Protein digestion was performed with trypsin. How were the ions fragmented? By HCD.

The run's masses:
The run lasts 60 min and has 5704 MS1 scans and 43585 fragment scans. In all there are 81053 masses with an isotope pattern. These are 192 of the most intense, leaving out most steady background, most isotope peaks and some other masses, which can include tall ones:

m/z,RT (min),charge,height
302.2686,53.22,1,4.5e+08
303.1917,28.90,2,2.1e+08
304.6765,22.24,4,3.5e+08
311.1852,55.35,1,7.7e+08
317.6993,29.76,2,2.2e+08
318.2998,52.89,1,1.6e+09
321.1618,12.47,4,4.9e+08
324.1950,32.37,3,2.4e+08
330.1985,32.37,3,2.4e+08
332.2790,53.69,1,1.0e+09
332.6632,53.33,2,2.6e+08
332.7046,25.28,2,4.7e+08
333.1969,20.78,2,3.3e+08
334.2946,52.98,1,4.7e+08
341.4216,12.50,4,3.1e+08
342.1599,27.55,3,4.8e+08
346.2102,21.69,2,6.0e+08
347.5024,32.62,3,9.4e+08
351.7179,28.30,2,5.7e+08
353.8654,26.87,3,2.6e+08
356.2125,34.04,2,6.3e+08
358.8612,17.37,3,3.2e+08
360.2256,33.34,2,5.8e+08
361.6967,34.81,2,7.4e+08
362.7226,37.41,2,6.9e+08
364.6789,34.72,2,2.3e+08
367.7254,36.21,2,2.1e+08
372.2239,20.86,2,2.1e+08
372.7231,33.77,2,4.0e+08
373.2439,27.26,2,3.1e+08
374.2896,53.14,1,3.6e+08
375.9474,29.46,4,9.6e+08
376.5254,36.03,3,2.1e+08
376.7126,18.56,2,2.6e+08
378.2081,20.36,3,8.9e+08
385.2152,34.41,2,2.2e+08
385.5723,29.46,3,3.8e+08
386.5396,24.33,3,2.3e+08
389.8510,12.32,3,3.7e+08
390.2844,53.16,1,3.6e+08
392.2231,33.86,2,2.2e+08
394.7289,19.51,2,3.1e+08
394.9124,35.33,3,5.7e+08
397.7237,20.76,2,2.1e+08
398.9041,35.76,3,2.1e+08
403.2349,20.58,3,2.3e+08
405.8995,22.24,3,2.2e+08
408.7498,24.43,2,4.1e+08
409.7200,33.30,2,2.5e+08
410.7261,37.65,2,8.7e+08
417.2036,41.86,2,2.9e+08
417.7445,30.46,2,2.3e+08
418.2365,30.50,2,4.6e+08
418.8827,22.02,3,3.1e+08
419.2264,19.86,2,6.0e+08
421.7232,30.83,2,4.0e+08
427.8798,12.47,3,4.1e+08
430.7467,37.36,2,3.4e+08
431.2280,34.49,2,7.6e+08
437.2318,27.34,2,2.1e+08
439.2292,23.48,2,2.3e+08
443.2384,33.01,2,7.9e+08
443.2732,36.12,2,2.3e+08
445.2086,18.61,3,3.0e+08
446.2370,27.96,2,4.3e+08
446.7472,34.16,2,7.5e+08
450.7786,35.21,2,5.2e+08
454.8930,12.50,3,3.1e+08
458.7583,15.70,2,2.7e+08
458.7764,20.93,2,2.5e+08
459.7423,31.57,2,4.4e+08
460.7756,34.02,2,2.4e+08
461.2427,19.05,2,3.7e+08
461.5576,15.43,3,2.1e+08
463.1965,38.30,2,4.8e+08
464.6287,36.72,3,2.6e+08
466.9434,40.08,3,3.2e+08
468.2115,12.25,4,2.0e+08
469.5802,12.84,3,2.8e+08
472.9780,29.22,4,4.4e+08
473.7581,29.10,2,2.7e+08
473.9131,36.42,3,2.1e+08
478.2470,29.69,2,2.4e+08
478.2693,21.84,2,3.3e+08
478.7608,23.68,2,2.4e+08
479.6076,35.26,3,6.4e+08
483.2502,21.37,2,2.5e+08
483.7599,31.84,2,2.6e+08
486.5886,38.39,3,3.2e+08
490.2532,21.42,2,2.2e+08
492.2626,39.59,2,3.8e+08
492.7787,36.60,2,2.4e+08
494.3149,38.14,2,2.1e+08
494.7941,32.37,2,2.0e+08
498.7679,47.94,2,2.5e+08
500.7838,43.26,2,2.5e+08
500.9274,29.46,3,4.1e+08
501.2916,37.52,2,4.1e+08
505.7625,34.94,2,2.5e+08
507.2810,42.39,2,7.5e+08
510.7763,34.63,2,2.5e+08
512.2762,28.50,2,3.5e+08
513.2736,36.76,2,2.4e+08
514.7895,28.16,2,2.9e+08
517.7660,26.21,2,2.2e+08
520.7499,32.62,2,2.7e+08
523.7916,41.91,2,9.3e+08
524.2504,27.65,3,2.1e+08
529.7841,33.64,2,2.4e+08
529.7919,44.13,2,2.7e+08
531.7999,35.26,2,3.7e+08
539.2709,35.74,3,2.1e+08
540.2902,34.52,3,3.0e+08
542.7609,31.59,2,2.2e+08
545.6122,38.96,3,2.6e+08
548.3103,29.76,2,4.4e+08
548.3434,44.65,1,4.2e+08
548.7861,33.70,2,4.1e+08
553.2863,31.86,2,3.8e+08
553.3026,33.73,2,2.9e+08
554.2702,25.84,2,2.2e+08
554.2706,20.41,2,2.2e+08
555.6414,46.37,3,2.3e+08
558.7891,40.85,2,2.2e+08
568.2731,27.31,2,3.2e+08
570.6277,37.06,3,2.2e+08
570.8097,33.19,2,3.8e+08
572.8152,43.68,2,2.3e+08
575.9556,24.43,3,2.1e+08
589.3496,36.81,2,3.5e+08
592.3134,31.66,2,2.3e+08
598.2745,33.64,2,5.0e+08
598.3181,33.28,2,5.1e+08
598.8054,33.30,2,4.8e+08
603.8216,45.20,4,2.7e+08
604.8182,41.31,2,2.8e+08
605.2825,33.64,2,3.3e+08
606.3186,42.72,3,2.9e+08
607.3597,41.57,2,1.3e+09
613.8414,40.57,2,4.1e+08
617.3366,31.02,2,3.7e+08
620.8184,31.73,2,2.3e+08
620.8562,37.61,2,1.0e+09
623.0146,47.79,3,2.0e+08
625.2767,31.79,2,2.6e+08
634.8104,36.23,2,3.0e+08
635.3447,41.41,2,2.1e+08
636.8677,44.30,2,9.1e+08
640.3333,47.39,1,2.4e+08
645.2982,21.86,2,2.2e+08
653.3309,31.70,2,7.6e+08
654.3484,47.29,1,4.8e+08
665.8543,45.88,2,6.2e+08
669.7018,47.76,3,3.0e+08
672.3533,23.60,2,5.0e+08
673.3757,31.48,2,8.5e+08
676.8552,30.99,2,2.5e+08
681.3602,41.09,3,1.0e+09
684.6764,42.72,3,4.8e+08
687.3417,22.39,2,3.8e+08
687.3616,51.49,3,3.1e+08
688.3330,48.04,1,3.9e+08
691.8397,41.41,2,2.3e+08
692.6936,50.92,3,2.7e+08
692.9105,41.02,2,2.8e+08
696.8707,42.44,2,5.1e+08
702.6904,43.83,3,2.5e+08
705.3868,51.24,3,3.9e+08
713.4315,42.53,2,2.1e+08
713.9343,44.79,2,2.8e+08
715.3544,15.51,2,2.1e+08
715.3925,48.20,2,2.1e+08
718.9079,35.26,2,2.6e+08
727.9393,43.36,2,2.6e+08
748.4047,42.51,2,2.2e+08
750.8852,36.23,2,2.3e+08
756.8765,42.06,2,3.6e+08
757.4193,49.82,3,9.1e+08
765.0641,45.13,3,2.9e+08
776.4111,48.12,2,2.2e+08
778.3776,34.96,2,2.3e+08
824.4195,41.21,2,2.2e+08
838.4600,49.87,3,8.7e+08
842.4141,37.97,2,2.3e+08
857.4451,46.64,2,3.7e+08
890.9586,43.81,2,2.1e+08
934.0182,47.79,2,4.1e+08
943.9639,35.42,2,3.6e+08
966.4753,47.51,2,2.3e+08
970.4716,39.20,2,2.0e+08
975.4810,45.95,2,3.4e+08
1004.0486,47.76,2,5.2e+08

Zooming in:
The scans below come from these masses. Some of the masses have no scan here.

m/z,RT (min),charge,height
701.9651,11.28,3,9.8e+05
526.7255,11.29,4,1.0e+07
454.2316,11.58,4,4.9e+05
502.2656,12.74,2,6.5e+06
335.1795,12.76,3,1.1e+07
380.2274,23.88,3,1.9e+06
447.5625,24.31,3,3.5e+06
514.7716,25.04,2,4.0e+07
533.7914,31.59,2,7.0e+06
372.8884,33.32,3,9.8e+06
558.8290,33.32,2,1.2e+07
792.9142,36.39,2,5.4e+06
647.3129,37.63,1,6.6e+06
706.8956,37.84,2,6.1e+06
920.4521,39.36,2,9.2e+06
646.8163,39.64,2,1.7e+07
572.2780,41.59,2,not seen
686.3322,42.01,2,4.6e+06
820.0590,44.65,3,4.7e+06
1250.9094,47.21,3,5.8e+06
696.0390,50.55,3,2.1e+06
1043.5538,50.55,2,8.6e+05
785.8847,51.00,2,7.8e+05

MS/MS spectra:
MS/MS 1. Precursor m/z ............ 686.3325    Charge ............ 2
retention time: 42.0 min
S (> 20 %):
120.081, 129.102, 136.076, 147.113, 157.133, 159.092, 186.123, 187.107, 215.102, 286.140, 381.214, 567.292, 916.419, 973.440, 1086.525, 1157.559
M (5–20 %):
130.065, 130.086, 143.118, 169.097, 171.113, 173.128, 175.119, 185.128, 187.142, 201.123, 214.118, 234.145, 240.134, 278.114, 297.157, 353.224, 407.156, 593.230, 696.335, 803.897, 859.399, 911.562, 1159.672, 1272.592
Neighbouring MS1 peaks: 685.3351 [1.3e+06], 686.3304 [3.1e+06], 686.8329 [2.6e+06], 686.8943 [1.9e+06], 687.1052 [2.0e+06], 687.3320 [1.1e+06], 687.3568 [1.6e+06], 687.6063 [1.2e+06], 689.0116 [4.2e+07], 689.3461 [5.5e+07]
Peptide call: VDALGGYEWFSK
Probability: 99%
Marked peaks: 147.113 -> y1+, 234.145 -> y2+, 381.214 -> y3+, 567.292 -> y4+, 696.335 -> y5+, 859.399 -> y6+, 916.419 -> y7+, 973.440 -> y8+, 1086.525 -> y9+, 1157.559 -> y10+, 1272.592 -> y11+, 215.102 -> b2+, 286.140 -> b3+, 129.102 -> y1-H2O+, 130.086 -> y1-NH3+, 187.107 -> a2+, 143.118 -> internal-LG-CO, 157.133 -> internal-AL-CO, 171.113 -> internal-LG, 185.128 -> internal-AL, 278.114 -> internal-GGY, 407.156 -> internal-GGYE, 120.081 -> imm(F), 136.076 -> imm(Y), 159.092 -> imm(W)

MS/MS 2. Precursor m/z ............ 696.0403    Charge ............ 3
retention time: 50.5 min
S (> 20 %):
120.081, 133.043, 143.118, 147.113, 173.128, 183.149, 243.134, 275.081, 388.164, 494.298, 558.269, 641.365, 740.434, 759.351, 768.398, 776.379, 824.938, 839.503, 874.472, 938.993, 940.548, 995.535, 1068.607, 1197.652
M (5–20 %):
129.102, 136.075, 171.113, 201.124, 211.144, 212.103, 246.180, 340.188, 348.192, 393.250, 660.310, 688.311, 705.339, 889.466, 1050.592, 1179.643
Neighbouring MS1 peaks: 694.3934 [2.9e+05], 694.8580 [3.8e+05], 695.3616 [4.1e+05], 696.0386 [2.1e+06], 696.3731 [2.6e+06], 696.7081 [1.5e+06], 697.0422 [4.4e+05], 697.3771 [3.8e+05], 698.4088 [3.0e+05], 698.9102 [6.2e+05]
Peptide call: AVC(cam)NLFALEGATVVFTFVK
Probability: 99%
Marked peaks: 147.113 -> y1+, 246.180 -> y2+, 393.250 -> y3+, 494.298 -> y4+, 641.365 -> y5+, 740.434 -> y6+, 839.503 -> y7+, 940.548 -> y8+, 1068.607 -> y10+, 1197.652 -> y11+, 171.113 -> b2+, 558.269 -> b5+, 705.339 -> b6+, 776.379 -> b7+, 889.466 -> b8+, 129.102 -> y1-H2O+, 1050.592 -> y10-H2O+, 1179.643 -> y11-H2O+, 688.311 -> b6-NH3+, 759.351 -> b7-NH3+, 143.118 -> a2+, 173.128 -> internal-TV-CO, 201.124 -> internal-TV, 243.134 -> internal-LE, 275.081 -> internal-C(cam)N, 348.192 -> internal-VFT, 388.164 -> internal-C(cam)NL, 120.081 -> imm(F), 133.043 -> imm(C(cam))

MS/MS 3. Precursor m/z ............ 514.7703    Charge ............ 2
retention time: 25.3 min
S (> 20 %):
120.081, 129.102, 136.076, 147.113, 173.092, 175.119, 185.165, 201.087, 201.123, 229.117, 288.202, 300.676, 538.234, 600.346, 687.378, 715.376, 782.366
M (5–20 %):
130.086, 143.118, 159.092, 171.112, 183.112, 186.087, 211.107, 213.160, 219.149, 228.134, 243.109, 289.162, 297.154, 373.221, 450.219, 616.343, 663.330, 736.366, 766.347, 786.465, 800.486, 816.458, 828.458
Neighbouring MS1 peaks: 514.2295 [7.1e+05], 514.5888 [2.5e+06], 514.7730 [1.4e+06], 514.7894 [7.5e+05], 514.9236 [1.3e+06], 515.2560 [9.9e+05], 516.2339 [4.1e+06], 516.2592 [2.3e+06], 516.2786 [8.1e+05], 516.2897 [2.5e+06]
Peptide call: not identified

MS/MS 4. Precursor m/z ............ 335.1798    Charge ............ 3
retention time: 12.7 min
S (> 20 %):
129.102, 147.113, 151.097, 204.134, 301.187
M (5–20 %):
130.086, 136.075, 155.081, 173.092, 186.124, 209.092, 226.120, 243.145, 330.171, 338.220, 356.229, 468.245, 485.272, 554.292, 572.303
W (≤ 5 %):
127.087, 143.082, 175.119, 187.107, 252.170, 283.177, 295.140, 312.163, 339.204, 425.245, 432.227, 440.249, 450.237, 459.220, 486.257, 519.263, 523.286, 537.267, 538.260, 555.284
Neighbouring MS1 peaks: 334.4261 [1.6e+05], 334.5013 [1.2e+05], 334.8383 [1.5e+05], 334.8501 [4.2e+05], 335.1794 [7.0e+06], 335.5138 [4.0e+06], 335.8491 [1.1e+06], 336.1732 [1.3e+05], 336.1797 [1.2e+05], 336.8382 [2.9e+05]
Peptide call: NKIESMPGK
Probability: 99%
Marked peaks: 147.113 -> y1+, 204.134 -> y2+, 301.187 -> y3+, 151.097 -> y3++, 432.227 -> y4+, 519.263 -> y5+, 243.145 -> b2+, 356.229 -> b3+, 485.272 -> b4+, 572.303 -> b5+, 129.102 -> y1-H2O+, 130.086 -> y1-NH3+, 186.124 -> y2-H2O+, 187.107 -> y2-NH3+, 283.177 -> y3-H2O+, 226.120 -> b2-NH3+, 338.220 -> b3-H2O+, 339.204 -> b3-NH3+, 468.245 -> b4-NH3+, 554.292 -> b5-H2O+, 127.087 -> internal-PG-CO, 155.081 -> internal-PG

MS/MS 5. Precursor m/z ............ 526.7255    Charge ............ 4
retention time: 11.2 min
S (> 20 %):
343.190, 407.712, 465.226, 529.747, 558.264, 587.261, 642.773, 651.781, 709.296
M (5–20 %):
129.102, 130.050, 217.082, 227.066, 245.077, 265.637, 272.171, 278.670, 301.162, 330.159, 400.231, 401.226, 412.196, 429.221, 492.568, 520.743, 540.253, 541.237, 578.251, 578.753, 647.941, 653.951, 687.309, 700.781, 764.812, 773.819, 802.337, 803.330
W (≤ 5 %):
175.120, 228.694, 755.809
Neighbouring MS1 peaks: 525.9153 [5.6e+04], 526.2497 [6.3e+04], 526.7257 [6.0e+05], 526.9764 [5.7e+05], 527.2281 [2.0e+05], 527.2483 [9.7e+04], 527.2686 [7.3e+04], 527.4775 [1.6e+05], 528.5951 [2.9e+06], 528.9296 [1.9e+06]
Peptide call: GSRQEEDEDEDEERQPR
Probability: 99%
Marked peaks: 175.120 -> y1+, 272.171 -> y2+, 400.231 -> y3+, 278.670 -> y4++, 343.190 -> y5++, 407.712 -> y6++, 465.226 -> y7++, 529.747 -> y8++, 587.261 -> y9++, 651.781 -> y10++, 709.296 -> y11++, 773.819 -> y12++, 653.951 -> y15+++, 301.162 -> b3+, 429.221 -> b4+, 558.264 -> b5+, 687.309 -> b6+, 802.337 -> b7+, 520.743 -> y8-H2O++, 578.251 -> y9-H2O++, 578.753 -> y9-NH3++, 642.773 -> y10-H2O++, 700.781 -> y11-NH3++, 764.812 -> y12-H2O++, 412.196 -> b4-NH3+, 540.253 -> b5-H2O+, 541.237 -> b5-NH3+, 401.226 -> a4+, 217.082 -> internal-ED-CO, 227.066 -> internal-ED-H2O, 245.077 -> internal-ED

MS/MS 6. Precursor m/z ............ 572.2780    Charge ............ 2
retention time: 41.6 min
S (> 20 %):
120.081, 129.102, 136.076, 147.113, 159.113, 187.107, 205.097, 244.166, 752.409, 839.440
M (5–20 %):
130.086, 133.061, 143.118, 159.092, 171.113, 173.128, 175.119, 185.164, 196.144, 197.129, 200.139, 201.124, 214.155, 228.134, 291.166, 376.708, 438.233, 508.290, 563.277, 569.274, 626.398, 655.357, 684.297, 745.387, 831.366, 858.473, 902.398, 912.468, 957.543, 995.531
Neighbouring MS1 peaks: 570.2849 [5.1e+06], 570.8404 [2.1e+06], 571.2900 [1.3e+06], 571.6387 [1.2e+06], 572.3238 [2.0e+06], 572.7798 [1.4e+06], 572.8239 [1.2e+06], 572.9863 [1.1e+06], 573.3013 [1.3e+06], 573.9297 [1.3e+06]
Peptide call: QLAFDMFGSK
Probability: 99%
Marked peaks: 147.113 -> y1+, 291.166 -> y3+, 438.233 -> y4+, 569.274 -> y5+, 684.297 -> y6+, 831.366 -> y7+, 902.398 -> y8+, 129.102 -> y1-H2O+, 130.086 -> y1-NH3+, 214.155 -> a2+, 563.277 -> prec-H2O++, 120.081 -> imm(F)

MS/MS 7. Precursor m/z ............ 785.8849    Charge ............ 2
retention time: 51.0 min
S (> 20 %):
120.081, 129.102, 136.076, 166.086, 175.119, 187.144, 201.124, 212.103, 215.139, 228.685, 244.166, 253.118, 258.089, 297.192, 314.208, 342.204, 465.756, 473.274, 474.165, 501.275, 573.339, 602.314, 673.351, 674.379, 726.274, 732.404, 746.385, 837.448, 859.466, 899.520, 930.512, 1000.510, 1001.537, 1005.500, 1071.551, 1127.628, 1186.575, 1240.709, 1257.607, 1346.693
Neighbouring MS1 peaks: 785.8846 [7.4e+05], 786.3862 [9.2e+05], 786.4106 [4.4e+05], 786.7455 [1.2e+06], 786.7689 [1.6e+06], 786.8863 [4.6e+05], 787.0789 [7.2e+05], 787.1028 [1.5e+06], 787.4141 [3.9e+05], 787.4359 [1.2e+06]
Peptide call: GPGLFFILPC(cam)TDSF
Probability: 85%
Marked peaks: 166.086 -> y1+, 253.118 -> y2+, 726.274 -> y6+, 212.103 -> b3+, 732.404 -> b7+, 120.081 -> imm(F)

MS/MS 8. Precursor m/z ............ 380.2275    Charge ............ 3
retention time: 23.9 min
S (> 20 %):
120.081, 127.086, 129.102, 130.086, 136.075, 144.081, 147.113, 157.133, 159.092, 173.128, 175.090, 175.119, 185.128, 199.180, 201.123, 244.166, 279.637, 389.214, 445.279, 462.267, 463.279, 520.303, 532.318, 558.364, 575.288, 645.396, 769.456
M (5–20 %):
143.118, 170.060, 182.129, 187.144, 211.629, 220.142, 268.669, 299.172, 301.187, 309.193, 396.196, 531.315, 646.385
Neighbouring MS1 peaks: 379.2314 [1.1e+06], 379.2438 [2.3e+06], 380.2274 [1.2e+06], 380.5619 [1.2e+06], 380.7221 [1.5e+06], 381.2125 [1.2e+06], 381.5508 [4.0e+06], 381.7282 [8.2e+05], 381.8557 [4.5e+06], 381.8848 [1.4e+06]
Peptide call: VNRPPLSLSR
Probability: 99%
Marked peaks: 175.119 -> y1+, 462.267 -> y4+, 769.456 -> y7+, 463.279 -> y8++, 309.193 -> y8+++, 520.303 -> y9++

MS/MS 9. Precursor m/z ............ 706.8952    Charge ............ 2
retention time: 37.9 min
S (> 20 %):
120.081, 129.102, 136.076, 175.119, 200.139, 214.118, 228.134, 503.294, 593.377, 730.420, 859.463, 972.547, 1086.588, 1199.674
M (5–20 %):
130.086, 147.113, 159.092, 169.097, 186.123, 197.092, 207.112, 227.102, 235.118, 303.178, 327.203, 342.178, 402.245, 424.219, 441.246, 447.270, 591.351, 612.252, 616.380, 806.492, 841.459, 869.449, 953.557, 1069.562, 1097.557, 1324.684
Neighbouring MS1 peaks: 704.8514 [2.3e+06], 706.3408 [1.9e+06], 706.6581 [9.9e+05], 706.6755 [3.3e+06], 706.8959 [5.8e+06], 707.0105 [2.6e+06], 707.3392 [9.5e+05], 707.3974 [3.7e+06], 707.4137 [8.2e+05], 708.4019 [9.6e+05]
Peptide call: VNLNIENLTVQR
Probability: 99%
Marked peaks: 175.119 -> y1+, 303.178 -> y2+, 402.245 -> y3+, 503.294 -> y4+, 616.380 -> y5+, 730.420 -> y6+, 859.463 -> y7+, 972.547 -> y8+, 1086.588 -> y9+, 1199.674 -> y10+, 214.118 -> b2+, 327.203 -> b3+, 441.246 -> b4+, 841.459 -> y7-H2O+, 1069.562 -> y9-NH3+, 197.092 -> b2-NH3+, 424.219 -> b4-NH3+, 186.123 -> a2+, 200.139 -> internal-NL-CO, 228.134 -> internal-NL, 342.178 -> internal-NLN

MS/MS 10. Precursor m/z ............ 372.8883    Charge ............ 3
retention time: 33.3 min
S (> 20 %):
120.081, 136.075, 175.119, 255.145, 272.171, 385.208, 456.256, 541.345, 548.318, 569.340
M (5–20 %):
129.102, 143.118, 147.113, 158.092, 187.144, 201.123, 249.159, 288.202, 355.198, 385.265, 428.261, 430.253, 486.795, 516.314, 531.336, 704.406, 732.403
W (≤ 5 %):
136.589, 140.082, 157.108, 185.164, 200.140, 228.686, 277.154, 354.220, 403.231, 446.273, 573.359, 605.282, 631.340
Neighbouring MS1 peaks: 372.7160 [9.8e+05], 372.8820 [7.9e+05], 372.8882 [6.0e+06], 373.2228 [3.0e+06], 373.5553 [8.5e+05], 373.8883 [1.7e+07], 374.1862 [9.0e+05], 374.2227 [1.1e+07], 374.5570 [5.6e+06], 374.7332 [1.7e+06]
Peptide call: RIDALYLPR
Probability: 98%
Marked peaks: 175.119 -> y1+, 272.171 -> y2+, 136.589 -> y2++, 548.318 -> y4+, 456.256 -> b4+, 569.340 -> b5+, 732.403 -> b6+, 157.108 -> y1-H2O+, 158.092 -> y1-NH3+, 255.145 -> y2-NH3+, 428.261 -> a4+, 541.345 -> a5+, 704.406 -> a6+, 249.159 -> internal-LY-CO, 277.154 -> internal-LY, 136.075 -> imm(Y)

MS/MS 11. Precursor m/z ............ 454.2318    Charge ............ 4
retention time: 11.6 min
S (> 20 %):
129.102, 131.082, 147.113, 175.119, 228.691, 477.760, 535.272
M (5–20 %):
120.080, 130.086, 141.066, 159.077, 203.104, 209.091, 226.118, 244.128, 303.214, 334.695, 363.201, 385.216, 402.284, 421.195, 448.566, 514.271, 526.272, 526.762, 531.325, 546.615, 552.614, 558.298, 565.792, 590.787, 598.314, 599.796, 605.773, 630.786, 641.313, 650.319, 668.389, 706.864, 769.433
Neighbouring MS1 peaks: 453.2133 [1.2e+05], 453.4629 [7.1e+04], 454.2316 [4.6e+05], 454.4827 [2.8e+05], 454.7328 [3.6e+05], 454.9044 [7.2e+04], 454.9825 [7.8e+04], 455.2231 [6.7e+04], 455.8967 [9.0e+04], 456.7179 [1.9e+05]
Peptide call: GTDKITEN(deam)GQTHEVKR
Probability: 99%
Marked peaks: 175.119 -> y1+, 303.214 -> y2+, 402.284 -> y3+, 531.325 -> y4+, 668.389 -> y5+, 334.695 -> y5++, 769.433 -> y6+, 385.216 -> y6++, 477.760 -> y8++, 535.272 -> y9++, 599.796 -> y10++, 650.319 -> y11++, 706.864 -> y12++, 514.271 -> y13+++, 552.614 -> y14+++, 159.077 -> b2+, 526.272 -> y9-H2O++, 526.762 -> y9-NH3++, 590.787 -> y10-H2O++, 641.313 -> y11-H2O++, 141.066 -> b2-H2O+, 598.314 -> b6-H2O+, 131.082 -> a2+, 244.128 -> internal-DK

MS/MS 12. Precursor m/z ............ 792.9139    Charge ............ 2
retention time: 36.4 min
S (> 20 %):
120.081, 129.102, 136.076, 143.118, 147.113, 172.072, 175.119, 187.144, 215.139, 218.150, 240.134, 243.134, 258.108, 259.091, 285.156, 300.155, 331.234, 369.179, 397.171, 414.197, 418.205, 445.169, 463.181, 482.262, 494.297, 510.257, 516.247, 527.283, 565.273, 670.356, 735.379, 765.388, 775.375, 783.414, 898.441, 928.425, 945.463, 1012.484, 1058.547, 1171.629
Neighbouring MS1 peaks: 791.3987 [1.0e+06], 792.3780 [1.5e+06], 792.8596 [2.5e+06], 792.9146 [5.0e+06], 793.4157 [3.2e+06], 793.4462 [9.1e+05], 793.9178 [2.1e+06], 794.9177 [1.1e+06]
Peptide call: GNLELLGLKNEQQE
Probability: 90%
Marked peaks: 945.463 -> y8+, 1058.547 -> y9+, 1171.629 -> y10+, 172.072 -> b2+, 285.156 -> b3+, 414.197 -> b4+, 527.283 -> b5+, 258.108 -> y2-H2O+, 259.091 -> y2-NH3+, 397.171 -> b4-NH3+, 510.257 -> b5-NH3+

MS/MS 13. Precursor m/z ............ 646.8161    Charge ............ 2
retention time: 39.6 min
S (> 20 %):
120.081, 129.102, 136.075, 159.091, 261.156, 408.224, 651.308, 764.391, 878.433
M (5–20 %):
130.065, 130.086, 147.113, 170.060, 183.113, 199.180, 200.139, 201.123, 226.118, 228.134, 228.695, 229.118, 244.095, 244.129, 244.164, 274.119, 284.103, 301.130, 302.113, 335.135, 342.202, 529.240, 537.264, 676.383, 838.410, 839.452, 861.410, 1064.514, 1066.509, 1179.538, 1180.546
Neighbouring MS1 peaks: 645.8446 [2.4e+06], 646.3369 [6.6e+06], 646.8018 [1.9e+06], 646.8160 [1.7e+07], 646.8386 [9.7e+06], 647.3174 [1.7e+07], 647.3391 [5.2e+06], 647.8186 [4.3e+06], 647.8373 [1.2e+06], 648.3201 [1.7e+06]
Peptide call: LDWNINEFNK
Probability: 99%
Marked peaks: 147.113 -> y1+, 261.156 -> y2+, 408.224 -> y3+, 537.264 -> y4+, 651.308 -> y5+, 764.391 -> y6+, 878.433 -> y7+, 1064.514 -> y8+, 1179.538 -> y9+, 229.118 -> b2+, 529.240 -> b4+, 129.102 -> y1-H2O+, 130.086 -> y1-NH3+, 244.129 -> y2-NH3+, 861.410 -> y7-NH3+, 201.123 -> a2+, 200.139 -> internal-NI-CO, 228.134 -> internal-NI, 274.119 -> internal-DW-CO, 301.130 -> internal-WN, 302.113 -> internal-DW, 120.081 -> imm(F), 159.091 -> imm(W), 1180.546 -> y9+ isotope

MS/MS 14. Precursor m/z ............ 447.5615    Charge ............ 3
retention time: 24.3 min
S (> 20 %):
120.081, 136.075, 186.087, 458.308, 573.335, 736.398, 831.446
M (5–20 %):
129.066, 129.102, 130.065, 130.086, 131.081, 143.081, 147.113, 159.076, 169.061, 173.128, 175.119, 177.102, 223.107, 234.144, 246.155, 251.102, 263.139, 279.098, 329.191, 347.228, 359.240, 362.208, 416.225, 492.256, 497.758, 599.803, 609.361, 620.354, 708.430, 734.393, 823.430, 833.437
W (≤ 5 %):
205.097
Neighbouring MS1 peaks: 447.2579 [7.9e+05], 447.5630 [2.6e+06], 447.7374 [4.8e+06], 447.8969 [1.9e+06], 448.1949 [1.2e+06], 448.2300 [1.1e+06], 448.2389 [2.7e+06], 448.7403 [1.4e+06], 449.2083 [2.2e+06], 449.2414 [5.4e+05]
Peptide call: AAGFYPNKYPGR
Probability: 99%
Marked peaks: 175.119 -> y1+, 329.191 -> y3+, 492.256 -> y4+, 620.354 -> y5+, 734.393 -> y6+, 831.446 -> y7+, 416.225 -> y7++, 497.758 -> y8++, 599.803 -> y10++, 143.081 -> b2+, 129.066 -> internal-AG, 177.102 -> internal-GF-CO, 205.097 -> internal-GF, 120.081 -> imm(F), 136.075 -> imm(Y)

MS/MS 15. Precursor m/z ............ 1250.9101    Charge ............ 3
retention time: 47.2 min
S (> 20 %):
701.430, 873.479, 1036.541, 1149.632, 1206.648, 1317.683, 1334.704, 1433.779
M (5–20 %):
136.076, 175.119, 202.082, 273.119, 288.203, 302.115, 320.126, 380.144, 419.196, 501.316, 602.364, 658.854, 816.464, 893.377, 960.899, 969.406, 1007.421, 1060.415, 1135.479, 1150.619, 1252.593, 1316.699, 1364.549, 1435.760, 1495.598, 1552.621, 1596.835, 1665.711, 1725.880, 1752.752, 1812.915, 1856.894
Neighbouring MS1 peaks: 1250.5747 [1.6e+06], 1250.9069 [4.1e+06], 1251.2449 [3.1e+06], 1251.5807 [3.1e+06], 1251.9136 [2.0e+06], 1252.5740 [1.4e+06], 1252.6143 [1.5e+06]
Peptide call: TSMVYSHSNQDNMGLSNASEYVQGLYGDVTNVLR as its M+1 isotope
Probability: 90%
Marked peaks: 175.119 -> y1+, 288.203 -> y2+, 501.316 -> y4+, 602.364 -> y5+, 701.430 -> y6+, 816.464 -> y7+, 873.479 -> y8+, 1036.541 -> y9+, 1149.632 -> y10+, 1206.648 -> y11+, 1334.704 -> y12+, 1433.779 -> y13+, 1596.835 -> y14+, 1725.880 -> y15+, 1812.915 -> y16+, 320.126 -> b3+, 419.196 -> b4+, 893.377 -> b8+, 1007.421 -> b9+, 1135.479 -> b10+, 1364.549 -> b12+, 1495.598 -> b13+, 1552.621 -> b14+, 1665.711 -> b15+, 1752.752 -> b16+, 969.406 -> b18++, 1316.699 -> y12-H2O+, 1317.683 -> y12-NH3+, 658.854 -> y12-H2O++, 302.115 -> b3-H2O+, 960.899 -> b18-NH3++, 202.082 -> internal-SN, 273.119 -> internal-SNA, 380.144 -> internal-SEY, 136.076 -> imm(Y)

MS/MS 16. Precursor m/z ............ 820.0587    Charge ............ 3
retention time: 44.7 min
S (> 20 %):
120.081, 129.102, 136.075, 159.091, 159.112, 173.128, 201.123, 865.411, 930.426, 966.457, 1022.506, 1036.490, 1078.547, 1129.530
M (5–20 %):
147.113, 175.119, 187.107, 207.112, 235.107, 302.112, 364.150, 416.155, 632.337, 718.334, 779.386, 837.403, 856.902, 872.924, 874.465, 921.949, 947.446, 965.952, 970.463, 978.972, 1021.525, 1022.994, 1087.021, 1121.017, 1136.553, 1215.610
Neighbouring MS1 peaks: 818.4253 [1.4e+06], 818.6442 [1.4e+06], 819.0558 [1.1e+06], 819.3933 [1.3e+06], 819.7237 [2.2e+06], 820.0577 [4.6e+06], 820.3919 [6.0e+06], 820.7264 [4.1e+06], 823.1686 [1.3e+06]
Peptide call: YAEVLLNYAEAC(cam)LQTGDQAEAK as its M+1 isotope
Probability: 60%
Marked peaks: 147.113 -> y1+, 718.334 -> y7+, 947.446 -> y9+, 235.107 -> b2+, 364.150 -> b3+, 129.102 -> y1-H2O+, 201.123 -> y2-NH3+, 207.112 -> a2+, 136.075 -> imm(Y)

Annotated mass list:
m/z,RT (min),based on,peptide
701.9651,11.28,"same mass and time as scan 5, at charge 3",GSRQEEDEDEDEERQPR
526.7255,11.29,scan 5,GSRQEEDEDEDEERQPR
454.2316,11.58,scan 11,GTDKITEN(deam)GQTHEVKR
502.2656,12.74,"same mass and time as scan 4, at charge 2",NKIESMPGK
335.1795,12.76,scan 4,NKIESMPGK
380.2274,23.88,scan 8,VNRPPLSLSR
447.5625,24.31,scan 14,AAGFYPNKYPGR
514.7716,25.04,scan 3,not assigned
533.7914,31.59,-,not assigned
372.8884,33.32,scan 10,RIDALYLPR
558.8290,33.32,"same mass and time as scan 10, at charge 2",RIDALYLPR
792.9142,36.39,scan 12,GNLELLGLKNEQQE
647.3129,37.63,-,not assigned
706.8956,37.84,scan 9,VNLNIENLTVQR
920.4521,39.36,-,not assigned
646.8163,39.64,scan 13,LDWNINEFNK
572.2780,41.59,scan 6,QLAFDMFGSK
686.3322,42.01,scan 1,VDALGGYEWFSK
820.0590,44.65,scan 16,YAEVLLNYAEAC(cam)LQTGDQAEAK as its M+1 isotope (uncertain)
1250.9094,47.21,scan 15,TSMVYSHSNQDNMGLSNASEYVQGLYGDVTNVLR as its M+1 isotope
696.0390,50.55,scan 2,AVC(cam)NLFALEGATVVFTFVK
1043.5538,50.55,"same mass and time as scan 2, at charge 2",AVC(cam)NLFALEGATVVFTFVK
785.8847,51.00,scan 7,GPGLFFILPC(cam)TDSF